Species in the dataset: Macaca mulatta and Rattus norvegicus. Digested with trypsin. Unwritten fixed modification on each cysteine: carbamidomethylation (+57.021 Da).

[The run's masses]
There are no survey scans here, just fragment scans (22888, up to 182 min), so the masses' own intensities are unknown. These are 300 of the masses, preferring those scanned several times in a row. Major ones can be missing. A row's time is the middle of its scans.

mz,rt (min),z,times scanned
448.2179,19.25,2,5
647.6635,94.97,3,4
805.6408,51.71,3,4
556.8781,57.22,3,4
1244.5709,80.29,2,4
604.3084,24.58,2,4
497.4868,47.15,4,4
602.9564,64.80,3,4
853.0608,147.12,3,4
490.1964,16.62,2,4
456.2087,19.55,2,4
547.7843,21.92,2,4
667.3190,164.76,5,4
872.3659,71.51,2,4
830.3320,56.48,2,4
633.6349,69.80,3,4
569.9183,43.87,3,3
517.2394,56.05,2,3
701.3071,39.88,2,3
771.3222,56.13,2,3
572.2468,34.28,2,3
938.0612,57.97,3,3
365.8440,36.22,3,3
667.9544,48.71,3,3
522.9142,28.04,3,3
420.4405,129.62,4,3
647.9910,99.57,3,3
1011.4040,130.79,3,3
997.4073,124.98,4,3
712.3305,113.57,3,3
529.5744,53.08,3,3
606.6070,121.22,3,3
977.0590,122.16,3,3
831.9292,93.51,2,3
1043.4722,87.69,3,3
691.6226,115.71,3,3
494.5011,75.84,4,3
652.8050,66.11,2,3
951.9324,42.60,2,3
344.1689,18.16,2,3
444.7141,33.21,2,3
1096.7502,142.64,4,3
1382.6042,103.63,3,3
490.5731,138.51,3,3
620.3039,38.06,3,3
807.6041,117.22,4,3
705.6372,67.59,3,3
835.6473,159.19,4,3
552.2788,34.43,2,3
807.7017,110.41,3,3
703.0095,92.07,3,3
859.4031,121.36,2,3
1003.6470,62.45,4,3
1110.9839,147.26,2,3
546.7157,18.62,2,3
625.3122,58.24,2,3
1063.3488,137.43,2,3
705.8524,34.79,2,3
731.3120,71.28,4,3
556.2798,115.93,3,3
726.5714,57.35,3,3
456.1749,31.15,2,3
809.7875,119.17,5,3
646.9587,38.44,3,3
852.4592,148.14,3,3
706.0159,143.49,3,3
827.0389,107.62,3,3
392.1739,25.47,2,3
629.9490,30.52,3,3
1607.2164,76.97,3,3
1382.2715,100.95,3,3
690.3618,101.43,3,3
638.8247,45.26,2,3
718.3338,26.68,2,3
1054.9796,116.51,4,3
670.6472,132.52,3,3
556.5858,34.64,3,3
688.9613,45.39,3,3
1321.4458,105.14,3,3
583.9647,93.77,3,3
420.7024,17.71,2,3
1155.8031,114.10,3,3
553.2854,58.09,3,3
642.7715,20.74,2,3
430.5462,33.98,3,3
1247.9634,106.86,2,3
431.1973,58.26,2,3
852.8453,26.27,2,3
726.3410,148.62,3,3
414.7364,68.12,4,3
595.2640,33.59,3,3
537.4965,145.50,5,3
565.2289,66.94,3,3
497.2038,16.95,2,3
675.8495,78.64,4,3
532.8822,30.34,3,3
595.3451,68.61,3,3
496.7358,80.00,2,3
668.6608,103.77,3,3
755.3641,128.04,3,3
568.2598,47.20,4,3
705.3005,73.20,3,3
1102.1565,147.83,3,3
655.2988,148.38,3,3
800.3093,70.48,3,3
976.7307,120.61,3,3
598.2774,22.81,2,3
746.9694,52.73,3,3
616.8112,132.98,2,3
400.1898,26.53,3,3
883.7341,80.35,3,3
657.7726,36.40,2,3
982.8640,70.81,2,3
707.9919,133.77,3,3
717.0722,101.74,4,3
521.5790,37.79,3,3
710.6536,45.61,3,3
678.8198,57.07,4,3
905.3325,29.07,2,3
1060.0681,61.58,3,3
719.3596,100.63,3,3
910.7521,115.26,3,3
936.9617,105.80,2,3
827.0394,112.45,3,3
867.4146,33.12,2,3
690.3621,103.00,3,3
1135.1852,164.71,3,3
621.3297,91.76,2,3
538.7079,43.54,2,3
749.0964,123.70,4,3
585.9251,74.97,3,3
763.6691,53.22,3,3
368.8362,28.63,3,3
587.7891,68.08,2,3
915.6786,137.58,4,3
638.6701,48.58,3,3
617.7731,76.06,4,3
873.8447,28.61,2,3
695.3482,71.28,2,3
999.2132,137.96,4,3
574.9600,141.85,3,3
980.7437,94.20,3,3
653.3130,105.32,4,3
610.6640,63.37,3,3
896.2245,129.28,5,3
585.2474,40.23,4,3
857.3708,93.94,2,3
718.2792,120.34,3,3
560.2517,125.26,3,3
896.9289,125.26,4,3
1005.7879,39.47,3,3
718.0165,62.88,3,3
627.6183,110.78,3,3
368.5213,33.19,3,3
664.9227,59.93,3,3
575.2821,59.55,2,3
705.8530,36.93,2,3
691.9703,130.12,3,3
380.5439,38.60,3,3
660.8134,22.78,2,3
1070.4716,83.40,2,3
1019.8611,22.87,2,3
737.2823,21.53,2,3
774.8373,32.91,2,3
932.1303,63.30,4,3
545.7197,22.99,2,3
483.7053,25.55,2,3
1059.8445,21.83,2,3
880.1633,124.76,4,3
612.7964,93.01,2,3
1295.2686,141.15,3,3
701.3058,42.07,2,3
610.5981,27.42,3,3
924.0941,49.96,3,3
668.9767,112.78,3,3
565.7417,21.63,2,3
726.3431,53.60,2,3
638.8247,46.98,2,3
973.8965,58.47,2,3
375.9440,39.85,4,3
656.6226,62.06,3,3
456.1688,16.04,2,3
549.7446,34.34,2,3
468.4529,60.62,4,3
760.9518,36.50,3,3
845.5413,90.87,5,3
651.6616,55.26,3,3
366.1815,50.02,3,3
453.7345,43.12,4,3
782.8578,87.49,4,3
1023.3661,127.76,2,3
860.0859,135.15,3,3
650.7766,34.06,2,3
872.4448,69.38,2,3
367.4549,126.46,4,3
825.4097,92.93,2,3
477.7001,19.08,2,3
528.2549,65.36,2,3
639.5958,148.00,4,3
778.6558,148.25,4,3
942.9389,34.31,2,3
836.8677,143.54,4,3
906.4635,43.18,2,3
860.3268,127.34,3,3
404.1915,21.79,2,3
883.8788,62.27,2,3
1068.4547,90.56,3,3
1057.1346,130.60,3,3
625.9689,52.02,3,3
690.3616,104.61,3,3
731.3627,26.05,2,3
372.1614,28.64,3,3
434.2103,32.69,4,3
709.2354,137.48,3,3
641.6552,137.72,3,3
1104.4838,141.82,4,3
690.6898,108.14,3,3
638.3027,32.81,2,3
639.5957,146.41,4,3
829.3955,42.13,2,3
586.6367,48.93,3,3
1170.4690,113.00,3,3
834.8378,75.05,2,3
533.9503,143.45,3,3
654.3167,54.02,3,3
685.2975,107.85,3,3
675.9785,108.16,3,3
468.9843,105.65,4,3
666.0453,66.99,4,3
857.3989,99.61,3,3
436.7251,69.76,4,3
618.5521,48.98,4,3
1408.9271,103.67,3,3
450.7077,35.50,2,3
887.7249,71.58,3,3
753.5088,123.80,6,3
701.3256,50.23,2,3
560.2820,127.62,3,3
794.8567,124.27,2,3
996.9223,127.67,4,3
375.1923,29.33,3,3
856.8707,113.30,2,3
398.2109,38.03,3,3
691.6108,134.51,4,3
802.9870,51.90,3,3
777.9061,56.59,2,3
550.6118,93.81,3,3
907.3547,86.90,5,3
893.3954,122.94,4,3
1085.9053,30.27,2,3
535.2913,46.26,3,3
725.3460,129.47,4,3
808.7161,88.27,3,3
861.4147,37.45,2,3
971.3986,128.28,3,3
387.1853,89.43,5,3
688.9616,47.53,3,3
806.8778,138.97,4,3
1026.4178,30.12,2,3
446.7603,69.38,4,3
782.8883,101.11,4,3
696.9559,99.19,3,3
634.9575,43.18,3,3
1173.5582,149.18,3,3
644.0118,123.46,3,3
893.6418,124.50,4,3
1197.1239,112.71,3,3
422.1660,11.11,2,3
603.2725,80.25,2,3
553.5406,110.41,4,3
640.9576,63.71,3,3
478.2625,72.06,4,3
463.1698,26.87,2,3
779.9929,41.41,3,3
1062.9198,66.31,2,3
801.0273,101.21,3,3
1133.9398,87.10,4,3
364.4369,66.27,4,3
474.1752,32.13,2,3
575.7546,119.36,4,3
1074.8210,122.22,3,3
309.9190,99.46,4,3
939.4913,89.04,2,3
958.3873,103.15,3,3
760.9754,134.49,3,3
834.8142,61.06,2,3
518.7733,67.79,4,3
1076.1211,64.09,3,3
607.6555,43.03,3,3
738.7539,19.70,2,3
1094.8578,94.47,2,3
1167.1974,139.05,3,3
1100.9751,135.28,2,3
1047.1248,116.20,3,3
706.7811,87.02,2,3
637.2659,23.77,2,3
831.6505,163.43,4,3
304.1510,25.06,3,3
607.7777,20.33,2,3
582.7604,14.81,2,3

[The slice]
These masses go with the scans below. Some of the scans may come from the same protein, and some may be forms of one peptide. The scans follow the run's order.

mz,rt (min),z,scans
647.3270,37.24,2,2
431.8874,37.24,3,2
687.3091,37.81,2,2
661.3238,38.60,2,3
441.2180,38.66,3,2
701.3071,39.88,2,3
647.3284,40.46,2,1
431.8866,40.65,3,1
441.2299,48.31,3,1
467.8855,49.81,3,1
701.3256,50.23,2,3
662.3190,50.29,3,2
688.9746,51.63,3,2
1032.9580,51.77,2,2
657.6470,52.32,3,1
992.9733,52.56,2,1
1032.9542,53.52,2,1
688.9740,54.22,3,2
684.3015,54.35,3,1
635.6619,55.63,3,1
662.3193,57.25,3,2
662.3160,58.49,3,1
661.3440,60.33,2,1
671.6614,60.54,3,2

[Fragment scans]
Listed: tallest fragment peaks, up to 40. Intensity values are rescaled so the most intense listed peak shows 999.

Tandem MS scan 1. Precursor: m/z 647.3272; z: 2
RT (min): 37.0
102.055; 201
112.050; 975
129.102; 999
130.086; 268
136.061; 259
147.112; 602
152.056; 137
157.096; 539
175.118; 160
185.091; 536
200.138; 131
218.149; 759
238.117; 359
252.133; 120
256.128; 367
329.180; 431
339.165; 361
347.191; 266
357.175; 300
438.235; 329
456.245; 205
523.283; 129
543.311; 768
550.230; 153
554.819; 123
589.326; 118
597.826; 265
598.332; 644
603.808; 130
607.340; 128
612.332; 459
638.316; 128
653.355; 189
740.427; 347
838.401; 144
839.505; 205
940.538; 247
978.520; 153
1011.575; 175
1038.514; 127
Peak labels: y1 at 147.112, y2 at 218.149, y3 at 347.191, y5 at 543.311, y7 at 838.401, y9 at 1038.514, y11++ at 603.808, b2 at 185.091, b3 at 256.128, b4 at 357.175, b5 at 456.245, y1-H2O at 129.102, y1-NH3 at 130.086, y2-H2O at 200.138, y3-H2O at 329.180, y6-H3PO4 at 612.332, y7-H3PO4 at 740.427, y9-H3PO4 at 940.538, y10-H3PO4 at 1011.575, y11-H3PO4++ at 554.819, b3-H2O at 238.117, b4-H2O at 339.165, b5-H2O at 438.235, b7-H3PO4 at 653.355, b10-H3PO4 at 978.520, a2 at 157.096, precursor-H3PO4++ at 598.332, precursor-H2O++ at 638.316, Imm-E at 102.055
Leading candidate: SPATVKS(ph)PVEAK - near certain
Protein: Neurofilament heavy polypeptide (Nefh, P16884, Rattus norvegicus)

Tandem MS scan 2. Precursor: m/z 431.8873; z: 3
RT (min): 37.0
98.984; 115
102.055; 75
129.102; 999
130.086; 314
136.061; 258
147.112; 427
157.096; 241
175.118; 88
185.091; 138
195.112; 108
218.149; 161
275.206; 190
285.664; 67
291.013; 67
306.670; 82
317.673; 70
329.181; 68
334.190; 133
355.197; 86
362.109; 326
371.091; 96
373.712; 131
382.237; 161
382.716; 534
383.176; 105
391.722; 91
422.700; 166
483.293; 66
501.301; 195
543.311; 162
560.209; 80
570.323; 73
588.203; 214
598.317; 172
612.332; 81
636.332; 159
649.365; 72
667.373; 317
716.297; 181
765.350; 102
The same neutral mass as scan 1, in a different charge state and at about the same time. Recurring here: that scan's b2, y1, y2 and y5.
Peak labels: y1 at 147.112, y2 at 218.149, y5 at 543.311, b2 at 185.091, y1-H2O at 129.102, y1-NH3 at 130.086, y3-H2O at 329.181, y6-H3PO4 at 612.332, y6-H3PO4++ at 306.670, a2 at 157.096, Imm-E at 102.055
Leading candidate: SPATVKS(ph)PVEAK - very likely
Protein: Neurofilament heavy polypeptide (Nefh, P16884, Rattus norvegicus)

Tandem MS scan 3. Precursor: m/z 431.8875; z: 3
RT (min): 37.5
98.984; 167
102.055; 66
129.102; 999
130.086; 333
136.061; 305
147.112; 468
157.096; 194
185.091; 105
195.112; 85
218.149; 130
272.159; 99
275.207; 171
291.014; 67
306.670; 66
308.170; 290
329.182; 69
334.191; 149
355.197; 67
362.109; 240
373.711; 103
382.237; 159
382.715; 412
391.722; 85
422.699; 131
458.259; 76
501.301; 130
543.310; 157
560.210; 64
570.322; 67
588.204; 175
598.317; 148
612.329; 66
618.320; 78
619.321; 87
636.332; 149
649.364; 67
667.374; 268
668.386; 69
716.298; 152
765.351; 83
Same precursor as scan 2. Recurring here: that scan's b2, y1, y2 and y5.
Peak labels: y1 at 147.112, y2 at 218.149, y5 at 543.310, y5++ at 272.159, b2 at 185.091, y1-H2O at 129.102, y1-NH3 at 130.086, y3-H2O at 329.182, y6-H3PO4 at 612.329, y6-H3PO4++ at 306.670, a2 at 157.096, Imm-E at 102.055
Leading candidate: SPATVKS(ph)PVEAK - very likely
Protein: Neurofilament heavy polypeptide (Nefh, P16884, Rattus norvegicus)

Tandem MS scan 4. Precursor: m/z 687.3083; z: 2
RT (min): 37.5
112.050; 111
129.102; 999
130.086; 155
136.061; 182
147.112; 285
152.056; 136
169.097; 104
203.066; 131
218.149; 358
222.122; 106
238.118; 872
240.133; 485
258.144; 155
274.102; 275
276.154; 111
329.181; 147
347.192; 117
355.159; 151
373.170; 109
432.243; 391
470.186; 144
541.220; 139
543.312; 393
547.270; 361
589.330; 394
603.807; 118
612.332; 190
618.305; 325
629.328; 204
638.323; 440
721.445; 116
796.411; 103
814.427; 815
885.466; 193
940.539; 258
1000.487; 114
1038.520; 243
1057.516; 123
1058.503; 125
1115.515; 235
Relative to scan 3, this peptide measures about 79.96 Da heavier. Shared peaks include that scan's y1, y2 and y5.
Peak labels: y1 at 147.112, y2 at 218.149, y3 at 347.192, y5 at 543.312, y9 at 1038.520, y11++ at 603.807, y1-H2O at 129.102, y1-NH3 at 130.086, y3-H2O at 329.181, y6-H3PO4 at 612.332, y9-H3PO4 at 940.539, b3-H3PO4 at 238.118, precursor-H3PO4++ at 638.323
Leading candidate: S(ph)PATVKS(ph)PVEAK - near certain
Protein: Neurofilament heavy polypeptide (Nefh, P16884, Rattus norvegicus)
Probably mixed in: EKDDAPVADGVEK (2+), giving b2 at 258.144, y2 at 276.154, b3 at 373.170, y4 at 432.243, y5 at 547.270, y6 at 618.305, y8 at 814.427, y9 at 885.466, y10 at 1000.487, y11 at 1115.515

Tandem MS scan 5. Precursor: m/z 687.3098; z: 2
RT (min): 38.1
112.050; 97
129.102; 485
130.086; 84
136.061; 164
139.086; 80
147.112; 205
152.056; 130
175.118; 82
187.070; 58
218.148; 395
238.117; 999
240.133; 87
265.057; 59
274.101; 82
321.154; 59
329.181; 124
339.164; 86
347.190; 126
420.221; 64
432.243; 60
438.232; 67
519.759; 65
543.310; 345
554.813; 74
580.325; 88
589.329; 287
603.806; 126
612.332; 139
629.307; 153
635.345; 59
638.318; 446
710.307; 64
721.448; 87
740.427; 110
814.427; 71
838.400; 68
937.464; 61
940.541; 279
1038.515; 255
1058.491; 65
The same precursor as scan 4. The peaks in common include that scan's y1, y2, y3, y5, y9 and y11++.
Peak labels: y1 at 147.112, y2 at 218.148, y3 at 347.190, y5 at 543.310, y6 at 710.307, y7 at 838.400, y8 at 937.464, y9 at 1038.515, y9++ at 519.759, y11++ at 603.806, b2 at 265.057, y1-H2O at 129.102, y1-NH3 at 130.086, y3-H2O at 329.181, y6-H3PO4 at 612.332, y7-H3PO4 at 740.427, y9-H3PO4 at 940.541, y11-H3PO4++ at 554.813, b3-H3PO4 at 238.117, b4-H3PO4 at 339.164, b5-H3PO4 at 438.232, b10-H3PO4 at 1058.491, precursor-H3PO4++ at 638.318
Leading candidate: S(ph)PATVKS(ph)PVEAK - near certain
Protein: Neurofilament heavy polypeptide (Nefh, P16884, Rattus norvegicus)

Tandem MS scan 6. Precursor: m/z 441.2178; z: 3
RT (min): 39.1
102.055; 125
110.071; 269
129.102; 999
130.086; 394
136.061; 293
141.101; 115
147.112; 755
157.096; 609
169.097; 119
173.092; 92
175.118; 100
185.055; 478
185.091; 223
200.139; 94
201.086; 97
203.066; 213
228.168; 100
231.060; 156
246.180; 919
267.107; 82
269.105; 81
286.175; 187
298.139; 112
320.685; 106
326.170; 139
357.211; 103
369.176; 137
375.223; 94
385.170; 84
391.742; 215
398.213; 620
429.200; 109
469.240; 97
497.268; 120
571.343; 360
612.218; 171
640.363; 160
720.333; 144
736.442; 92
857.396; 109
Peak labels: y1 at 147.112, y2 at 246.180, y3 at 375.223, y5 at 571.343, y5++ at 286.175, y8++ at 469.240, b2 at 185.091, b4 at 385.170, y1-H2O at 129.102, y1-NH3 at 130.086, y2-H2O at 228.168, y3-H2O at 357.211, y6-H3PO4 at 640.363, y6-H2O at 720.333, y6-H3PO4++ at 320.685, a2 at 157.096, int. PA-CO at 141.101, int. PA at 169.097, int. AE-CO at 173.092, int. AK at 200.139, int. AE at 201.086, int. PAE at 298.139, int. PVE at 326.170, int. PAEA at 369.176, int. PAEAK at 497.268, Imm-E at 102.055
Leading candidate: SPAEAKS(ph)PVEVK - near certain
Protein: Neurofilament heavy polypeptide (Nefh, P16884, Rattus norvegicus)

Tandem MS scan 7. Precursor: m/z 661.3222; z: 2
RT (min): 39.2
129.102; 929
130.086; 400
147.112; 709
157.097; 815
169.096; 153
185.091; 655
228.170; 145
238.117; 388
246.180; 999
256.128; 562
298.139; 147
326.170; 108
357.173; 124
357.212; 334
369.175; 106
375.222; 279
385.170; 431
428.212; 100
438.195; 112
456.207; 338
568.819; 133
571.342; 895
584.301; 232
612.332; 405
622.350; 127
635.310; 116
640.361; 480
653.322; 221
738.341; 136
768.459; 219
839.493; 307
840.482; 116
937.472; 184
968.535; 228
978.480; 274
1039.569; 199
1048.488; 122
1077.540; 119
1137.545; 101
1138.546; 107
Same neutral mass as scan 6, in a different charge state and at about the same time. Recurring here: that scan's b2, b4, y1, y2, y3 and y5.
Peak labels: y1 at 147.112, y2 at 246.180, y3 at 375.222, y5 at 571.342, y6 at 738.341, y8 at 937.472, y10 at 1137.545, b2 at 185.091, b3 at 256.128, b4 at 385.170, b5 at 456.207, b6 at 584.301, y1-H2O at 129.102, y1-NH3 at 130.086, y2-H2O at 228.170, y3-H2O at 357.212, y6-H3PO4 at 640.361, y7-H3PO4 at 768.459, y8-H3PO4 at 839.493, y9-H3PO4 at 968.535, y10-H3PO4 at 1039.569, y11-H3PO4++ at 568.819, b3-H2O at 238.117, b5-H2O at 438.195, b7-H3PO4 at 653.322, b10-H3PO4 at 978.480, a2 at 157.097, a4 at 357.173, a5 at 428.212, precursor-H3PO4++ at 612.332, int. PA at 169.096, int. PAE at 298.139, int. PVE at 326.170, int. PAEA at 369.175, y10 M+1 at 1138.546
Leading candidate: SPAEAKS(ph)PVEVK - near certain
Protein: Neurofilament heavy polypeptide (Nefh, P16884, Rattus norvegicus)

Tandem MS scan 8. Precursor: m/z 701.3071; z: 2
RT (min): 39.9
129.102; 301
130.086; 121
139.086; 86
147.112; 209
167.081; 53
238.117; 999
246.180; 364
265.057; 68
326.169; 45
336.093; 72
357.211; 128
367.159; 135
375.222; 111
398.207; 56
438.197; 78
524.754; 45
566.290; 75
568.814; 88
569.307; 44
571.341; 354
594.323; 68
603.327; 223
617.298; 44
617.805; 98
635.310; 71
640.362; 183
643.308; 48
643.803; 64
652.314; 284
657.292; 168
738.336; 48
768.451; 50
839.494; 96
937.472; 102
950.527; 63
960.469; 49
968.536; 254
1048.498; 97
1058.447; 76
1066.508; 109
Relative to scan 6, the neutral mass is about 79.97 Da heavier. Recurring here: that scan's y1, y2, y3 and y5. Moved by the same mass: that scan's b2 to 265.057.
Peak labels: y1 at 147.112, y2 at 246.180, y3 at 375.222, y5 at 571.341, y6 at 738.336, y8 at 937.472, y9 at 1066.508, y11++ at 617.805, b2 at 265.057, b3 at 336.093, y1-H2O at 129.102, y1-NH3 at 130.086, y3-H2O at 357.211, y6-H3PO4 at 640.362, y7-H3PO4 at 768.451, y8-H3PO4 at 839.494, y9-H3PO4 at 968.536, y9-H2O at 1048.498, y9-H2O++ at 524.754, y11-H3PO4++ at 568.814, b2-H3PO4 at 167.081, b3-H3PO4 at 238.117, b4-H3PO4 at 367.159, b5-H3PO4 at 438.197, b6-H3PO4 at 566.290, b10-H3PO4 at 1058.447, precursor-H3PO4++ at 652.314, int. PVE at 326.169
Leading candidate: S(ph)PAEAKS(ph)PVEVK - near certain
Protein: Neurofilament heavy polypeptide (Nefh, P16884, Rattus norvegicus)

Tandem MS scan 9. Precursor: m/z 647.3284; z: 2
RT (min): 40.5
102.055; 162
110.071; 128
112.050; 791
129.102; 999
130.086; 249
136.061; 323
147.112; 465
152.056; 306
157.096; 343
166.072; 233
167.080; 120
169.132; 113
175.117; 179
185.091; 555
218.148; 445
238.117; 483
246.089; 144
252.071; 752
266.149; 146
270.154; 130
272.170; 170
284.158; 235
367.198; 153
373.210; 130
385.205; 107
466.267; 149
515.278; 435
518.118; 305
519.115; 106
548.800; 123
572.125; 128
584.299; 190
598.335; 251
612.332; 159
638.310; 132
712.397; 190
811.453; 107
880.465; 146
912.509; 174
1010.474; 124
Peak labels: y1 at 147.112, y2 at 218.148, y5 at 515.278, b2 at 185.091, b3 at 284.158, b4 at 385.205, y1-H2O at 129.102, y1-NH3 at 130.086, y6-H3PO4 at 584.299, y7-H3PO4 at 712.397, y8-H3PO4 at 811.453, y9-H3PO4 at 912.509, b2-H2O at 167.080, b3-H2O at 266.149, b4-H2O at 367.198, b5-H2O at 466.267, a2 at 157.096, precursor-H3PO4++ at 598.335, precursor-H2O++ at 638.310, Imm-E at 102.055
Leading candidate: SPVTVKS(ph)PAEAK - near certain
Protein: Neurofilament heavy polypeptide (Nefh, P16884, Rattus norvegicus)

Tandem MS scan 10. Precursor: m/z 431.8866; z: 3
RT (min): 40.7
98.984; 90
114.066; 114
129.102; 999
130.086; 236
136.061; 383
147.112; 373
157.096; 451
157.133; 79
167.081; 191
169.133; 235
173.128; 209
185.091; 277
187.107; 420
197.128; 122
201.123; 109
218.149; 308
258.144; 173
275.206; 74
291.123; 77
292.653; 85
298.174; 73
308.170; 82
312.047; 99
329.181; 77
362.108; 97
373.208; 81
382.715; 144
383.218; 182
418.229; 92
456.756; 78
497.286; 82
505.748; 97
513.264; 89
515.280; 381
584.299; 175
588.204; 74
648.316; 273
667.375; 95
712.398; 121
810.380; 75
Same neutral mass as scan 9, at another charge and at about the same time. Recurring here: scan 9's b2, y1, y2 and y5.
Peak labels: y1 at 147.112, y2 at 218.149, y4 at 418.229, y5 at 515.280, y5++ at 258.144, y7 at 810.380, y9++ at 505.748, b2 at 185.091, y1-H2O at 129.102, y1-NH3 at 130.086, y2-NH3 at 201.123, y3-H2O at 329.181, y6-H3PO4 at 584.299, y6-H3PO4++ at 292.653, y7-H3PO4 at 712.398, y9-H3PO4++ at 456.756, b2-H2O at 167.081, b6-NH3++ at 298.174, a2 at 157.096, int. PV-CO at 169.133, int. PV at 197.128
Leading candidate: SPVTVKS(ph)PAEAK - near certain
Protein: Neurofilament heavy polypeptide (Nefh, P16884, Rattus norvegicus)

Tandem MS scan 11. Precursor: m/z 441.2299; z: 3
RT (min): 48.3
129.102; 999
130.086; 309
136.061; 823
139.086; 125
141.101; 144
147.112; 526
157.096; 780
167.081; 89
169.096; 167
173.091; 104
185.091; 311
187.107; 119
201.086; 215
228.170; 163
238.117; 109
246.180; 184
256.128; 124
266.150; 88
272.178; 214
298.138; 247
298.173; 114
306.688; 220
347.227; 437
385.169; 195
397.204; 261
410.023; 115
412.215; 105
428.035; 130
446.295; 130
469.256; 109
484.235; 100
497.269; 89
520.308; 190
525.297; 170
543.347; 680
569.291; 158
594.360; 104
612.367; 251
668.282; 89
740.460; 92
Peak labels: y1 at 147.112, y2 at 246.180, y3 at 347.227, y4 at 446.295, y5 at 543.347, y5++ at 272.178, y8++ at 469.256, y10++ at 569.291, y11+++ at 412.215, b2 at 185.091, b3 at 256.128, b4 at 385.169, b5 at 484.235, y1-H2O at 129.102, y1-NH3 at 130.086, y2-H2O at 228.170, y6-H3PO4 at 612.367, y6-H3PO4++ at 306.688, y7-H3PO4 at 740.460, y10-H3PO4++ at 520.308, b2-H2O at 167.081, b3-H2O at 238.117, a2 at 157.096, int. PA-CO at 141.101, int. PA at 169.096, int. AE-CO at 173.091, int. AE at 201.086, int. PAE at 298.138, int. PVT at 298.173, int. PAEV at 397.204, int. PAEVK at 525.297
Leading candidate: SPAEVKS(ph)PVTVK - near certain
Protein: Neurofilament heavy polypeptide (Nefh, P16884, Rattus norvegicus)

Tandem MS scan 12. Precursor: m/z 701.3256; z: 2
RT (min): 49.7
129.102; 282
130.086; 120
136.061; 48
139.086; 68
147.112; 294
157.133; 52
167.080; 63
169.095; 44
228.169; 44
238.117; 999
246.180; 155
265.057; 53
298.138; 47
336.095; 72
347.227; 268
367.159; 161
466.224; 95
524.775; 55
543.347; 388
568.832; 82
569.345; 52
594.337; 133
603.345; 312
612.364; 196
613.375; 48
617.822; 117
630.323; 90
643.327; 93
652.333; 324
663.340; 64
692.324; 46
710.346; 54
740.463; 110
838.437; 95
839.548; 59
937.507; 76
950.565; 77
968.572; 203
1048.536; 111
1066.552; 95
Compared with scan 11, this peptide measures about 79.97 Da heavier. Recurring here: that scan's y1, y2, y3 and y5. Shifted by that mass: that scan's b2 to 265.057, b3 to 336.095.
Peak labels: y1 at 147.112, y2 at 246.180, y3 at 347.227, y5 at 543.347, y6 at 710.346, y7 at 838.437, y8 at 937.507, y9 at 1066.552, y11++ at 617.822, b2 at 265.057, b3 at 336.095, y1-H2O at 129.102, y1-NH3 at 130.086, y2-H2O at 228.169, y6-H3PO4 at 612.364, y7-H3PO4 at 740.463, y9-H3PO4 at 968.572, y9-H2O at 1048.536, y9-H2O++ at 524.775, y11-H3PO4++ at 568.832, b2-H3PO4 at 167.080, b3-H3PO4 at 238.117, b4-H3PO4 at 367.159, b5-H3PO4 at 466.224, precursor-H3PO4++ at 652.333, precursor-H2O++ at 692.324, int. PA at 169.095, int. PAE at 298.138
Leading candidate: S(ph)PAEVKS(ph)PVTVK - near certain
Protein: Neurofilament heavy polypeptide (Nefh, P16884, Rattus norvegicus)

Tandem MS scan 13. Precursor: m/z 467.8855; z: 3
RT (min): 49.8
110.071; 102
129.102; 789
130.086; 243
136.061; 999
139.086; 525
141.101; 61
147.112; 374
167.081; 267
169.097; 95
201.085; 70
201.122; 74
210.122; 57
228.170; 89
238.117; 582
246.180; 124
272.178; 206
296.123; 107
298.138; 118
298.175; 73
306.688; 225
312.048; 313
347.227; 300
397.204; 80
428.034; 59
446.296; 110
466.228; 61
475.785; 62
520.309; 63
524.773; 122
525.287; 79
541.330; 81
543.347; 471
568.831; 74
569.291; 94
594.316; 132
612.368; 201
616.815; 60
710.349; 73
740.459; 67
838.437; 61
The same neutral mass as scan 12, in a different charge state and at about the same time. Recurring here: scan 12's y1, y2, y3, y5, y6 and y7.
Peak labels: y1 at 147.112, y2 at 246.180, y3 at 347.227, y4 at 446.296, y5 at 543.347, y5++ at 272.178, y6 at 710.349, y7 at 838.437, y10++ at 569.291, y1-H2O at 129.102, y1-NH3 at 130.086, y2-H2O at 228.170, y6-H3PO4 at 612.368, y6-H3PO4++ at 306.688, y7-H3PO4 at 740.459, y9-H2O++ at 524.773, y10-H3PO4++ at 520.309, y11-H3PO4++ at 568.831, b2-H3PO4 at 167.081, b3-H3PO4 at 238.117, b5-H3PO4 at 466.228, b6-H3PO4 at 594.316, int. PA-CO at 141.101, int. PA at 169.097, int. AE at 201.085, int. VT at 201.122, int. PAE at 298.138, int. PVT at 298.175, int. PAEV at 397.204
Leading candidate: S(ph)PAEVKS(ph)PVTVK - near certain
Protein: Neurofilament heavy polypeptide (Nefh, P16884, Rattus norvegicus)

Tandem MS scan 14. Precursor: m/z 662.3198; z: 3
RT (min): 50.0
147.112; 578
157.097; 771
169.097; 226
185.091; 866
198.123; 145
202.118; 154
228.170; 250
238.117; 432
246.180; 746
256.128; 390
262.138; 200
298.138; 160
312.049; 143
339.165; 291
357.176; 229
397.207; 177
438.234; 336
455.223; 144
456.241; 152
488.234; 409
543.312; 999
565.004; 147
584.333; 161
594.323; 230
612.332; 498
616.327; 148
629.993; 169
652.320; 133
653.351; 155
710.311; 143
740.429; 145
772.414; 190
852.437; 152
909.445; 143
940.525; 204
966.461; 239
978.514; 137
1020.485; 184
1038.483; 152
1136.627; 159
Relative to scan 3, the neutral mass is about 691.30 Da heavier. The peaks in common include scan 3's b2 and y1. Shifted by that mass: that scan's y2 to 909.445 (y8 here).
Peak labels: y1 at 147.112, y2 at 246.180, y5 at 543.312, y6 at 710.311, y8 at 909.445, y8++ at 455.223, y9 at 1038.483, b2 at 185.091, b3 at 256.128, b4 at 357.176, b5 at 456.241, b6 at 584.333, y2-H2O at 228.170, y6-H3PO4 at 612.332, y7-H3PO4 at 740.429, y11-H3PO4 at 1136.627, y12-H3PO4++ at 652.320, b3-H2O at 238.117, b4-H2O at 339.165, b5-H2O at 438.234, b10-H3PO4 at 978.514, a2 at 157.097, int. PA at 169.097, int. PAE at 298.138, int. PVEA at 397.207
Leading candidate: SPATVKS(ph)PVEAKS(ph)PAEVK - near certain
Protein: Neurofilament heavy polypeptide (Nefh, P16884, Rattus norvegicus)

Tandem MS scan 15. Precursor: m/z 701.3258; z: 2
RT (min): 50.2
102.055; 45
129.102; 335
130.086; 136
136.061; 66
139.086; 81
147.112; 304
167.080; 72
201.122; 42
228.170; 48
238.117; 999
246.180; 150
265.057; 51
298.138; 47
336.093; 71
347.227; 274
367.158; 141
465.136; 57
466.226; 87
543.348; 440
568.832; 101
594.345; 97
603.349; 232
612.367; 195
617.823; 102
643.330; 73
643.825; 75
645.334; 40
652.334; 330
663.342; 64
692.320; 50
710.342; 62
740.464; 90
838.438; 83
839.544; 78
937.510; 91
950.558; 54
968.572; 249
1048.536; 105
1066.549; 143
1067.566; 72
The same precursor as scan 12. Recurring here: that scan's y2, y3, y5, y6, y7, y8, y9 and y11++.
Peak labels: y1 at 147.112, y2 at 246.180, y3 at 347.227, y5 at 543.348, y6 at 710.342, y7 at 838.438, y8 at 937.510, y9 at 1066.549, y11++ at 617.823, b2 at 265.057, b3 at 336.093, b4 at 465.136, y1-H2O at 129.102, y1-NH3 at 130.086, y2-H2O at 228.170, y6-H3PO4 at 612.367, y7-H3PO4 at 740.464, y9-H3PO4 at 968.572, y9-H2O at 1048.536, y11-H3PO4++ at 568.832, b2-H3PO4 at 167.080, b3-H3PO4 at 238.117, b4-H3PO4 at 367.158, b5-H3PO4 at 466.226, precursor-H3PO4++ at 652.334, precursor-H2O++ at 692.320, int. VT at 201.122, int. PAE at 298.138, Imm-E at 102.055
Leading candidate: S(ph)PAEVKS(ph)PVTVK - near certain
Protein: Neurofilament heavy polypeptide (Nefh, P16884, Rattus norvegicus)

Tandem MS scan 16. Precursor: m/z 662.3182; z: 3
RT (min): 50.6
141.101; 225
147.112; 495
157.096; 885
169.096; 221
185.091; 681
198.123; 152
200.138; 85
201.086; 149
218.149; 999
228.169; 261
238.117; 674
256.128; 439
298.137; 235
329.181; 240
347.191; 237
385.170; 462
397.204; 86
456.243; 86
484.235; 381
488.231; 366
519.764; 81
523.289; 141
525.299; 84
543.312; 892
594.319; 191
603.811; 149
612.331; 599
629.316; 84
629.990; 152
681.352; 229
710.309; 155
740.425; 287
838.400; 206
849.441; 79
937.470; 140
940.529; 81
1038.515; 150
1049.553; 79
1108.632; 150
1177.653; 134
Relative to scan 5, this peptide measures about 611.33 Da heavier. Shared peaks include that scan's y3, y5, y6, y7, y8, y9, y9++ and y11++.
Peak labels: y1 at 147.112, y2 at 218.149, y3 at 347.191, y5 at 543.312, y6 at 710.309, y7 at 838.400, y8 at 937.470, y9 at 1038.515, y9++ at 519.764, y11++ at 603.811, b2 at 185.091, b3 at 256.128, b4 at 385.170, b5 at 484.235, b6 at 612.331, y2-H2O at 200.138, y3-H2O at 329.181, y5-H2O at 525.299, y7-H3PO4 at 740.425, y11-H3PO4 at 1108.632, b3-H2O at 238.117, b6-H2O at 594.319, b7-H3PO4 at 681.352, b9-H3PO4 at 849.441, b11-H3PO4 at 1049.553, b12-H3PO4 at 1177.653, b12-H2O++ at 629.316, a2 at 157.096, a5 at 456.243, int. PA-CO at 141.101, int. PA at 169.096, int. AE at 201.086, int. VK at 228.169, int. PAE at 298.137, int. PAEV at 397.204
Leading candidate: SPAEVKS(ph)PATVKS(ph)PVEAK - very likely
Protein: Neurofilament heavy polypeptide (Nefh, P16884, Rattus norvegicus)

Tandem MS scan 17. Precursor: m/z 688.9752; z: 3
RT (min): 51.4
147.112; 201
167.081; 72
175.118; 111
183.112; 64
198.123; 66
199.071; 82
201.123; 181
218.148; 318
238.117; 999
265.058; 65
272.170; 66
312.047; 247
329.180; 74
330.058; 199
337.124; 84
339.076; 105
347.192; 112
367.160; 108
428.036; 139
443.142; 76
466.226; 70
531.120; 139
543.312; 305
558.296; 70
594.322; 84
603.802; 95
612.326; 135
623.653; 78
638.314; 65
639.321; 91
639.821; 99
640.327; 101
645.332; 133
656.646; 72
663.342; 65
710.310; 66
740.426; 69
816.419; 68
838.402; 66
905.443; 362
Against scan 16, the neutral mass is about 79.97 Da heavier. Recurring here: scan 16's y1, y2, y3, y5, y6, y7 and y11++. Shifted by that mass: that scan's b2 to 265.058.
Peak labels: y1 at 147.112, y2 at 218.148, y3 at 347.192, y5 at 543.312, y6 at 710.310, y7 at 838.402, y11++ at 603.802, b2 at 265.058, y2-NH3 at 201.123, y3-H2O at 329.180, y6-H3PO4 at 612.326, y7-H3PO4 at 740.426, y12-H3PO4++ at 638.314, y15-H3PO4++ at 816.419, b2-H3PO4 at 167.081, b3-H3PO4 at 238.117, b4-H3PO4 at 367.160, b5-H3PO4 at 466.226, b6-H3PO4 at 594.322
Leading candidate: S(ph)PAEVKS(ph)PATVKS(ph)PVEAK - very likely
Protein: Neurofilament heavy polypeptide (Nefh, P16884, Rattus norvegicus)

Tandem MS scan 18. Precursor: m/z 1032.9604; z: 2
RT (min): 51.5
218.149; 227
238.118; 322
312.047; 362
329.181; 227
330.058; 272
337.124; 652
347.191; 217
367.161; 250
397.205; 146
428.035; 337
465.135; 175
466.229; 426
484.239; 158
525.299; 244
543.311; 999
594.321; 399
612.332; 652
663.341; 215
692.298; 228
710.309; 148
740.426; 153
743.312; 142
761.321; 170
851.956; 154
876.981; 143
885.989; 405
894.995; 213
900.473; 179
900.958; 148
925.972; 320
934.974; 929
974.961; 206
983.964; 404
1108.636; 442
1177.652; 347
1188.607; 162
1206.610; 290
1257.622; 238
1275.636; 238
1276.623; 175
The same neutral mass as scan 17, at another charge and at about the same time. The peaks in common include scan 17's y2, y3, y5 and y6.
Peak labels: y2 at 218.149, y3 at 347.191, y5 at 543.311, y6 at 710.309, y11 at 1206.610, b4 at 465.135, b6 at 692.298, y3-H2O at 329.181, y5-H2O at 525.299, y6-H3PO4 at 612.332, y7-H3PO4 at 740.426, y11-H3PO4 at 1108.636, y11-H2O at 1188.607, y12-H3PO4 at 1275.636, y17-H3PO4++ at 900.473, b3-H3PO4 at 238.118, b4-H3PO4 at 367.161, b5-H3PO4 at 466.229, b6-H3PO4 at 594.321, b7-H3PO4 at 761.321, b12-H3PO4 at 1257.622, precursor-H3PO4++ at 983.964, int. PAEV at 397.205
Leading candidate: S(ph)PAEVKS(ph)PATVKS(ph)PVEAK - near certain
Protein: Neurofilament heavy polypeptide (Nefh, P16884, Rattus norvegicus)

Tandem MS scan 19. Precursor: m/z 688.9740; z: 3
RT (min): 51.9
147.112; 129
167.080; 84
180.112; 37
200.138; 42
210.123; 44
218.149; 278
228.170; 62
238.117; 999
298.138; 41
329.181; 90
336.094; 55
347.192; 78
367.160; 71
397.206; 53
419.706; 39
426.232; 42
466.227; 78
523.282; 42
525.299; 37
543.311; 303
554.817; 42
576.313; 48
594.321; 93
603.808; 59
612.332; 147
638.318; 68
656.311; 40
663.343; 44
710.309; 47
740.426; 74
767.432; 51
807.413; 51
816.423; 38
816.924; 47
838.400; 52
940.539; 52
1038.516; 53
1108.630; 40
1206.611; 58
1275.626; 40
Same precursor as scan 17. The peaks in common include that scan's y1, y2, y3, y5, y6, y7 and y11++.
Peak labels: y1 at 147.112, y2 at 218.149, y3 at 347.192, y5 at 543.311, y6 at 710.309, y7 at 838.400, y7++ at 419.706, y9 at 1038.516, y11 at 1206.611, y11++ at 603.808, b3 at 336.094, y2-H2O at 200.138, y3-H2O at 329.181, y5-H2O at 525.299, y6-H3PO4 at 612.332, y7-H3PO4 at 740.426, y9-H3PO4 at 940.539, y11-H3PO4 at 1108.630, y11-H3PO4++ at 554.817, y12-H3PO4 at 1275.626, y12-H3PO4++ at 638.318, y15-H3PO4++ at 816.423, b2-H3PO4 at 167.080, b3-H3PO4 at 238.117, b4-H3PO4 at 367.160, b5-H3PO4 at 466.227, b6-H3PO4 at 594.321, precursor-H3PO4+++ at 656.311, int. VK at 228.170, int. PAE at 298.138, int. PAEV at 397.206, y15-H3PO4++ M+1 at 816.924
Leading candidate: S(ph)PAEVKS(ph)PATVKS(ph)PVEAK - very likely
Protein: Neurofilament heavy polypeptide (Nefh, P16884, Rattus norvegicus)

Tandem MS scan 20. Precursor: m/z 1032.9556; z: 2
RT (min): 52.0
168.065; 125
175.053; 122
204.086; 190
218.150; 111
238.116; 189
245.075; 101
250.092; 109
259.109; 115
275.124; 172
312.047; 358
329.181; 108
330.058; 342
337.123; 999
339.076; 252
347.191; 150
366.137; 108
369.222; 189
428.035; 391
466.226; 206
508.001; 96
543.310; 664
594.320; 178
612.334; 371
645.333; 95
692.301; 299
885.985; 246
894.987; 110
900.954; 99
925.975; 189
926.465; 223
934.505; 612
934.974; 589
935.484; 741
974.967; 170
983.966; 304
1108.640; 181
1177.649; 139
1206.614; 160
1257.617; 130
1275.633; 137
Same neutral mass as scan 19, at another charge and at about the same time. Shared peaks include that scan's y2, y3, y5 and y11.
Peak labels: y2 at 218.150, y3 at 347.191, y5 at 543.310, y11 at 1206.614, b6 at 692.301, y3-H2O at 329.181, y6-H3PO4 at 612.334, y11-H3PO4 at 1108.640, y12-H3PO4 at 1275.633, b3-H3PO4 at 238.116, b5-H3PO4 at 466.226, b6-H3PO4 at 594.320, b12-H3PO4 at 1257.617, precursor-H3PO4++ at 983.966
Leading candidate: S(ph)PAEVKS(ph)PATVKS(ph)PVEAK - very likely
Protein: Neurofilament heavy polypeptide (Nefh, P16884, Rattus norvegicus)

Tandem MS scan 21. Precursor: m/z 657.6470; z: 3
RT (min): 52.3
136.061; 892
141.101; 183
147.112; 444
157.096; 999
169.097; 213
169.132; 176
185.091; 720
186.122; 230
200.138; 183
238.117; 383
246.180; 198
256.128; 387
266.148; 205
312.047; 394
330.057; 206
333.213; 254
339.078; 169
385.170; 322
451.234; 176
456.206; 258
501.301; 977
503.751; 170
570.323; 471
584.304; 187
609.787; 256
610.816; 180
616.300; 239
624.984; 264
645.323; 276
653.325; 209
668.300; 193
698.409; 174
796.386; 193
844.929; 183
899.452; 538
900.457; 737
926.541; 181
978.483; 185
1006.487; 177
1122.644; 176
Compared with scan 6, this peptide measures about 649.29 Da heavier. Shared peaks include scan 6's b2, b4, y1 and y2. Shifted by that mass, divided by the ion's charge: scan 6's y5++ to 610.816 (y11++ here).
Peak labels: y1 at 147.112, y2 at 246.180, y3 at 333.213, y5 at 501.301, y6 at 668.300, y7 at 796.386, y11++ at 610.816, b2 at 185.091, b3 at 256.128, b4 at 385.170, b5 at 456.206, b6 at 584.304, y6-H3PO4 at 570.323, y7-H3PO4 at 698.409, y9-H2O at 1006.487, y9-H2O++ at 503.751, y11-H3PO4 at 1122.644, y12-H3PO4++ at 645.323, y16-H3PO4++ at 844.929, b3-H2O at 238.117, b7-H3PO4 at 653.325, b10-H3PO4 at 978.483, a2 at 157.096, precursor-H3PO4+++ at 624.984, int. PA-CO at 141.101, int. PA at 169.097, int. AK at 200.138
Leading candidate: SPAEAKS(ph)PVEVKS(ph)PASVK - near certain
Protein: Neurofilament heavy polypeptide (Nefh, P16884, Rattus norvegicus)

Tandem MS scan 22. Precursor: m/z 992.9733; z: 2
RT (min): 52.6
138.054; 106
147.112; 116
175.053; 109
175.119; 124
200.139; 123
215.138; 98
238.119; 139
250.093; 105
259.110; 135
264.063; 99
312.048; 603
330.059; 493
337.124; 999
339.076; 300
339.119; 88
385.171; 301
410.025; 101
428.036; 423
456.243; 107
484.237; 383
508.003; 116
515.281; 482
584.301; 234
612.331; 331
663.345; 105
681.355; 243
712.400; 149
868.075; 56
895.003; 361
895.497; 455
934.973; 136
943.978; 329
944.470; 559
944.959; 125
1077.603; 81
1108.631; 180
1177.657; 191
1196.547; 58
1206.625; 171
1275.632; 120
Relative to scan 11, the neutral mass is about 663.26 Da heavier. The peaks in common include scan 11's b4, b5 and y1. Moved by the same mass: scan 11's y5 to 1206.625 (y11 here).
Peak labels: y1 at 147.112, y5 at 515.281, y11 at 1206.625, b4 at 385.171, b5 at 484.237, b6 at 612.331, y2-H2O at 200.139, y6-H3PO4 at 584.301, y7-H3PO4 at 712.400, y11-H3PO4 at 1108.631, y12-H3PO4 at 1275.632, b3-H2O at 238.119, b7-H3PO4 at 681.355, b11-H3PO4 at 1077.603, a5 at 456.243, precursor-H3PO4++ at 943.978
Leading candidate: SPAEVKS(ph)PVTVKS(ph)PAEAK - very likely
Protein: Neurofilament heavy polypeptide (Nefh, P16884, Rattus norvegicus)

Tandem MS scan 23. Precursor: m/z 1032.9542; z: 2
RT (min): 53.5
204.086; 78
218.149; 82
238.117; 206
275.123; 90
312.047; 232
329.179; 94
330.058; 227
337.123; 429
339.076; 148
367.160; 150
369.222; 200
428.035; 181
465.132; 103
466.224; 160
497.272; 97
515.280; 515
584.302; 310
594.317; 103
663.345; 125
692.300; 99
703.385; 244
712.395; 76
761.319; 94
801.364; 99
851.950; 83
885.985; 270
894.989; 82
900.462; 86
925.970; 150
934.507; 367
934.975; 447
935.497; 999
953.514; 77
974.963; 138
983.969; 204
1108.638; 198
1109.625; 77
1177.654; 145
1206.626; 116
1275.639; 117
Relative to scan 22, the neutral mass is about 79.96 Da heavier. Recurring here: scan 22's y5. Moved by the same mass: scan 22's b4 to 465.132, b6 to 692.300.
Peak labels: y2 at 218.149, y5 at 515.280, b4 at 465.132, b6 at 692.300, y3-H2O at 329.179, y5-H2O at 497.272, y6-H3PO4 at 584.302, y7-H3PO4 at 712.395, y11-H3PO4 at 1108.638, y12-H3PO4 at 1275.639, y16-H3PO4++ at 851.950, y17-H3PO4++ at 900.462, b3-H3PO4 at 238.117, b4-H3PO4 at 367.160, b5-H3PO4 at 466.224, b6-H3PO4 at 594.317, b7-H3PO4 at 761.319, precursor-H3PO4++ at 983.969
Leading candidate: S(ph)PAEVKS(ph)PVTVKS(ph)PAEAK - near certain
Protein: Neurofilament heavy polypeptide (Nefh, P16884, Rattus norvegicus)

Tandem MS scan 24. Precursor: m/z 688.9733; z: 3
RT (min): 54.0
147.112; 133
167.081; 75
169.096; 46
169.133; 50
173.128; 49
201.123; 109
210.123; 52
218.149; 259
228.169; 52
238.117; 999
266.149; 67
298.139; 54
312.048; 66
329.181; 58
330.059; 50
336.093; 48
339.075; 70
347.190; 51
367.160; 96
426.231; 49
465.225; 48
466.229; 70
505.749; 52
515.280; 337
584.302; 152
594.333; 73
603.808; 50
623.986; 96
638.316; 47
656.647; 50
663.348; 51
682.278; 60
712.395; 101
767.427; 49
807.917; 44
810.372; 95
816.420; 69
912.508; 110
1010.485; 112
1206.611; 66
Against scan 22, the neutral mass is about 79.97 Da heavier. Recurring here: that scan's y1, y5 and y11.
Peak labels: y1 at 147.112, y2 at 218.149, y3 at 347.190, y5 at 515.280, y6 at 682.278, y7 at 810.372, y9 at 1010.485, y9++ at 505.749, y11 at 1206.611, y11++ at 603.808, b3 at 336.093, y2-NH3 at 201.123, y3-H2O at 329.181, y6-H3PO4 at 584.302, y7-H3PO4 at 712.395, y9-H3PO4 at 912.508, y12-H3PO4++ at 638.316, y15-H3PO4++ at 816.420, b2-H3PO4 at 167.081, b3-H3PO4 at 238.117, b4-H3PO4 at 367.160, b5-H3PO4 at 466.229, int. PA at 169.096, int. VK at 228.169, int. PAE at 298.139
Leading candidate: S(ph)PAEVKS(ph)PVTVKS(ph)PAEAK - very likely
Protein: Neurofilament heavy polypeptide (Nefh, P16884, Rattus norvegicus)

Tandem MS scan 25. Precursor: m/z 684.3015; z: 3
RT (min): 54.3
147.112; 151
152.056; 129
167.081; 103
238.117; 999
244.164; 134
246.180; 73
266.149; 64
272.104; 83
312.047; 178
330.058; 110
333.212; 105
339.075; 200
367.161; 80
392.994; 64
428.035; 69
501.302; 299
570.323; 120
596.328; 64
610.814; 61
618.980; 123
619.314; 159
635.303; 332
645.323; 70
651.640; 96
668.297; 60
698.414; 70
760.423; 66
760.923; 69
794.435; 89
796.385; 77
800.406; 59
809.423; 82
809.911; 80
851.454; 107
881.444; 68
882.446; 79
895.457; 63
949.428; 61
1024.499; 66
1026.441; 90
Relative to scan 21, the neutral mass is about 79.96 Da heavier. Shared peaks include that scan's y1, y2, y3, y5, y6, y7 and y11++.
Peak labels: y1 at 147.112, y2 at 246.180, y3 at 333.212, y5 at 501.302, y6 at 668.297, y7 at 796.385, y8 at 895.457, y9 at 1024.499, y11++ at 610.814, y6-H3PO4 at 570.323, y7-H3PO4 at 698.414, y12-H3PO4++ at 645.323, y15-H3PO4++ at 809.423, b2-H3PO4 at 167.081, b3-H3PO4 at 238.117, b4-H3PO4 at 367.161, precursor-H3PO4+++ at 651.640
Leading candidate: S(ph)PAEAKS(ph)PVEVKS(ph)PASVK - very likely
Protein: Neurofilament heavy polypeptide (Nefh, P16884, Rattus norvegicus)

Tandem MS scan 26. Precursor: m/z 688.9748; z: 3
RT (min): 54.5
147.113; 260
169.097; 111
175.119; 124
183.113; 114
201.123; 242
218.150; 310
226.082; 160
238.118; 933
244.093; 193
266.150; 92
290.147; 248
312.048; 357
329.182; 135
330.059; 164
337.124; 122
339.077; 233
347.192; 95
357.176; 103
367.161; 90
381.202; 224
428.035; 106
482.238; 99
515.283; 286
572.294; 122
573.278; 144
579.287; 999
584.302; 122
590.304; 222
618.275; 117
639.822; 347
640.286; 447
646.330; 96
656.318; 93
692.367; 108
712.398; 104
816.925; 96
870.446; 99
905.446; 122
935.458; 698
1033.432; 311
Same precursor as scan 24. The peaks in common include scan 24's y1, y2, y3 and y5.
Peak labels: y1 at 147.113, y2 at 218.150, y3 at 347.192, y5 at 515.283, y2-NH3 at 201.123, y3-H2O at 329.182, y6-H3PO4 at 584.302, y7-H3PO4 at 712.398, b3-H3PO4 at 238.118, b4-H3PO4 at 367.161, b11-H3PO4++ at 579.287, precursor-H3PO4+++ at 656.318, int. PA at 169.097
Leading candidate: S(ph)PAEVKS(ph)PVTVKS(ph)PAEAK - likely or S(ph)PAEVKSPVT(ph)VKS(ph)PAEAK - long shot
Positional isomers that this scan does not fully resolve.
Protein: Neurofilament heavy polypeptide (Nefh, P16884, Rattus norvegicus)

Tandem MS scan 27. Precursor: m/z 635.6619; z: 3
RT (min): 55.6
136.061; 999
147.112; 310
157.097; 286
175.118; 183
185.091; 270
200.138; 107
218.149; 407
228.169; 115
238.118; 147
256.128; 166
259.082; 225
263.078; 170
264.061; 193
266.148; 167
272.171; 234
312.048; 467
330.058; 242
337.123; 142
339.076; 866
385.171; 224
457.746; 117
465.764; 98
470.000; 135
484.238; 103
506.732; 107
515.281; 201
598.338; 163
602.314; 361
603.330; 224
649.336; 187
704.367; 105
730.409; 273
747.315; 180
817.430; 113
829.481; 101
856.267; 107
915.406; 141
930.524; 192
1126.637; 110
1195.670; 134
Compared with scan 22, the neutral mass is about 79.97 Da lighter. The peaks in common include scan 22's b4, b5, y1 and y5. Shifted by that mass: that scan's y11 to 1126.637.
Peak labels: y1 at 147.112, y2 at 218.149, y5 at 515.281, y6 at 602.314, y7 at 730.409, y8 at 829.481, y9 at 930.524, y9++ at 465.764, y11 at 1126.637, b2 at 185.091, b3 at 256.128, b4 at 385.171, b5 at 484.238, y2-H2O at 200.138, y12-H3PO4 at 1195.670, y12-H3PO4++ at 598.338, b3-H2O at 238.118, a2 at 157.097
Leading candidate: SPAEVKS(ph)PVTVKSPAEAK - near certain
Protein: Neurofilament heavy polypeptide (Nefh, P16884, Rattus norvegicus)

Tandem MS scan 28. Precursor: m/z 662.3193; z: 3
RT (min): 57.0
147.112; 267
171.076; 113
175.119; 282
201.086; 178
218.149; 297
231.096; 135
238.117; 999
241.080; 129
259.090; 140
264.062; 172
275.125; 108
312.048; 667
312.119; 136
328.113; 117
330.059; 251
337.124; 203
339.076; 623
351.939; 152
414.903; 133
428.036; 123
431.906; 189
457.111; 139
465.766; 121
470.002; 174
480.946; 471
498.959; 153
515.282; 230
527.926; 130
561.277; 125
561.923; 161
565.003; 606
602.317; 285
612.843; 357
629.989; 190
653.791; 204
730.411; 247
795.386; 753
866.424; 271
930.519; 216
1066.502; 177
Relative to scan 24, the neutral mass is about 79.96 Da lighter. The peaks in common include that scan's y1, y2 and y5. Shifted by that mass, divided by the ion's charge: that scan's y6 to 602.317, y7 to 730.411, y9 to 930.519, y9++ to 465.766.
Peak labels: y1 at 147.112, y2 at 218.149, y5 at 515.282, y6 at 602.317, y7 at 730.411, y9 at 930.519, y9++ at 465.766, b3-H3PO4 at 238.117
Leading candidate: S(ph)PAEVKS(ph)PVTVKSPAEAK - very likely
Protein: Neurofilament heavy polypeptide (Nefh, P16884, Rattus norvegicus)

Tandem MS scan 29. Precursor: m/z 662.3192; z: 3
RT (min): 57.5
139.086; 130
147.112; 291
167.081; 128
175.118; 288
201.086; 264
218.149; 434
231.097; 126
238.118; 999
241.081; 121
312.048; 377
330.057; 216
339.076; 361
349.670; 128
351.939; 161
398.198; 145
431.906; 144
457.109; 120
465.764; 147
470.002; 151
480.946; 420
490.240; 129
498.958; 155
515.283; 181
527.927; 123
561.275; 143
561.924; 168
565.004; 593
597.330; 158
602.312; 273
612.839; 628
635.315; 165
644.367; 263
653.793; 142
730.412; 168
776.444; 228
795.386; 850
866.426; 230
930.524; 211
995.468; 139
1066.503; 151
Same precursor as scan 28. Shared peaks include that scan's y1, y2, y5, y6, y7, y9 and y9++.
Peak labels: y1 at 147.112, y2 at 218.149, y5 at 515.283, y6 at 602.312, y7 at 730.412, y9 at 930.524, y9++ at 465.764, y15-H3PO4++ at 776.444, b2-H3PO4 at 167.081, b3-H3PO4 at 238.118
Leading candidate: S(ph)PAEVKS(ph)PVTVKSPAEAK - very likely
Protein: Neurofilament heavy polypeptide (Nefh, P16884, Rattus norvegicus)
Probably mixed in: EEAEAPHAWER (2+), giving y1 at 175.118, y3 at 490.240, y4 at 561.275, y6 at 795.386, y7 at 866.426, y8 at 995.468, y9 at 1066.503

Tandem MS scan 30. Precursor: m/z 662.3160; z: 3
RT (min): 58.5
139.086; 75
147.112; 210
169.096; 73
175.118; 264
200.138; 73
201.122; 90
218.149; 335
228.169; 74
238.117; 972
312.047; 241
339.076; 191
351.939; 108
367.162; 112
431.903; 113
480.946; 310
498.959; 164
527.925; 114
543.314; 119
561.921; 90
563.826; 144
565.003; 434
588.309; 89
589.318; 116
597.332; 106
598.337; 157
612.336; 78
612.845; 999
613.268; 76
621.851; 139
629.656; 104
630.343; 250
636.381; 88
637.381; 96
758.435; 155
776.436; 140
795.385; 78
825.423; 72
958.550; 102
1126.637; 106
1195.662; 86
Same precursor as scan 16, but 8 min later. A modification may sit on another residue here, which would move the fragments between the two sites. The peaks in common include that scan's y1, y2 and y5.
Peak labels: y1 at 147.112, y2 at 218.149, y5 at 543.314, y6 at 630.343, y7 at 758.435, y9 at 958.550, y11 at 1126.637, y11++ at 563.826, y15++ at 825.423, y2-H2O at 200.138, y2-NH3 at 201.122, y6-H2O at 612.336, y12-H3PO4 at 1195.662, y12-H3PO4++ at 598.337, y15-H3PO4++ at 776.436, b3-H3PO4 at 238.117, b4-H3PO4 at 367.162, precursor-H3PO4+++ at 629.656, int. PA at 169.096, int. VK at 228.169
Leading candidate: S(ph)PAEVKS(ph)PATVKSPVEAK - near certain
Protein: Neurofilament heavy polypeptide (Nefh, P16884, Rattus norvegicus)

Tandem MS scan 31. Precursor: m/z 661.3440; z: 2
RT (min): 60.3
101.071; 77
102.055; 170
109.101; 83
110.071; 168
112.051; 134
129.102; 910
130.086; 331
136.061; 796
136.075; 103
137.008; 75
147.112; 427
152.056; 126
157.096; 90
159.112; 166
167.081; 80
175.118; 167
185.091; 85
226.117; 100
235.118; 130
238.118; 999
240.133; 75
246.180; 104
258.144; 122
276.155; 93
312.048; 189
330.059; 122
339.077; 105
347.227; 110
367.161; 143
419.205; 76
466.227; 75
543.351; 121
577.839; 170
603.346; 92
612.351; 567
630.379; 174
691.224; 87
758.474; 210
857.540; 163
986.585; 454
Same neutral mass as scan 11, at another charge, but 12 min later. A modification may sit on another residue here, which would move the fragments between the two sites. The peaks in common include that scan's y1, y2, y3 and y5.
Peak labels: y1 at 147.112, y2 at 246.180, y3 at 347.227, y5 at 543.351, y6 at 630.379, y7 at 758.474, y8 at 857.540, y9 at 986.585, y11++ at 577.839, y1-H2O at 129.102, y1-NH3 at 130.086, b2-H3PO4 at 167.081, b3-H3PO4 at 238.118, b4-H3PO4 at 367.161, b5-H3PO4 at 466.227, precursor-H3PO4++ at 612.351, int. SP-CO at 157.096, int. SP at 185.091, Imm-E at 102.055
Leading candidate: S(ph)PAEVKSPVTVK - near certain
Protein: Neurofilament heavy polypeptide (Nefh, P16884, Rattus norvegicus)

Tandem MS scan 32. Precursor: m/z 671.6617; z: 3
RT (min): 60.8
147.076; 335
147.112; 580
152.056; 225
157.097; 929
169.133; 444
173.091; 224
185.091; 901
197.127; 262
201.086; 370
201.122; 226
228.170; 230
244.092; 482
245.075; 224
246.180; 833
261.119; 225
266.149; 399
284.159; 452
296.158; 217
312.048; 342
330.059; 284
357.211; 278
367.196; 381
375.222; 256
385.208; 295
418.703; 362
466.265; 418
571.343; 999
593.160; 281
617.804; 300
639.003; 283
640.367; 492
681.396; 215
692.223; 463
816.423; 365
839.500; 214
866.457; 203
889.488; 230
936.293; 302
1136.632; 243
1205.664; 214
Compared with scan 8, the neutral mass is about 611.36 Da heavier. Shared peaks include scan 8's y1, y2, y3, y5 and y11++.
Peak labels: y1 at 147.112, y2 at 246.180, y3 at 375.222, y5 at 571.343, y11++ at 617.804, b2 at 185.091, b3 at 284.159, b4 at 385.208, y2-H2O at 228.170, y3-H2O at 357.211, y6-H3PO4 at 640.367, y8-H3PO4 at 839.500, y11-H3PO4 at 1136.632, y15-H3PO4++ at 816.423, b3-H2O at 266.149, b4-H2O at 367.196, b5-H2O at 466.265, b7-H3PO4 at 681.396, a2 at 157.097, precursor-H3PO4+++ at 639.003, int. PV-CO at 169.133, int. AE-CO at 173.091, int. PV at 197.127, int. AE at 201.086, int. VT at 201.122
Leading candidate: SPVTVKS(ph)PAEAKS(ph)PVEVK - very likely or SPVT(ph)VKSPAEAKS(ph)PVEVK - long shot
Positional isomers that this scan does not fully resolve.
Protein: Neurofilament heavy polypeptide (Nefh, P16884, Rattus norvegicus)

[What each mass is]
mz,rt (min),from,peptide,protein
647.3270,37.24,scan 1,SPATVKS(ph)PVEAK,Nefh
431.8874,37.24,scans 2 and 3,SPATVKS(ph)PVEAK,Nefh
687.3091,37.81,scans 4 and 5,S(ph)PATVKS(ph)PVEAK,Nefh
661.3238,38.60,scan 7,SPAEAKS(ph)PVEVK,Nefh
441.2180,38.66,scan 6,SPAEAKS(ph)PVEVK,Nefh
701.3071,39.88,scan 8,S(ph)PAEAKS(ph)PVEVK,Nefh
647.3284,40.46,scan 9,SPVTVKS(ph)PAEAK,Nefh
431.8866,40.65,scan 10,SPVTVKS(ph)PAEAK,Nefh
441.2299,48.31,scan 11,SPAEVKS(ph)PVTVK,Nefh
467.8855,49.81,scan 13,S(ph)PAEVKS(ph)PVTVK,Nefh
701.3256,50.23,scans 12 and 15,S(ph)PAEVKS(ph)PVTVK,Nefh
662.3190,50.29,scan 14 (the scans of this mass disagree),SPATVKS(ph)PVEAKS(ph)PAEVK,Nefh
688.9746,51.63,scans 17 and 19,S(ph)PAEVKS(ph)PATVKS(ph)PVEAK,Nefh
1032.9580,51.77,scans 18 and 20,S(ph)PAEVKS(ph)PATVKS(ph)PVEAK,Nefh
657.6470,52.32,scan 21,SPAEAKS(ph)PVEVKS(ph)PASVK,Nefh
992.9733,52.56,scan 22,SPAEVKS(ph)PVTVKS(ph)PAEAK,Nefh
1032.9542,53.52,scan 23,S(ph)PAEVKS(ph)PVTVKS(ph)PAEAK,Nefh
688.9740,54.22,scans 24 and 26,S(ph)PAEVKS(ph)PVTVKS(ph)PAEAK,Nefh
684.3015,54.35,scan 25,S(ph)PAEAKS(ph)PVEVKS(ph)PASVK,Nefh
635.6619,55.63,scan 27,SPAEVKS(ph)PVTVKSPAEAK,Nefh
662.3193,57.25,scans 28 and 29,S(ph)PAEVKS(ph)PVTVKSPAEAK,Nefh
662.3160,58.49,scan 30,S(ph)PAEVKS(ph)PATVKSPVEAK,Nefh
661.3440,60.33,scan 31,S(ph)PAEVKSPVTVK,Nefh
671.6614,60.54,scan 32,SPVTVKS(ph)PAEAKS(ph)PVEVK (site uncertain),Nefh

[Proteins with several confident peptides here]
- Scans 1, 2, 3, 4, 5, 6, 7, 8, 9, 10, 11, 12, 13, 14, 15, 16, 17, 18, 19, 20, 21, 22, 23, 24, 25, 26, 27, 28, 29, 30, 31 and 32: 9 peptides of Neurofilament heavy polypeptide (Nefh, P16884, Rattus norvegicus). These scans cover residues 642-689 of its 1072 residues.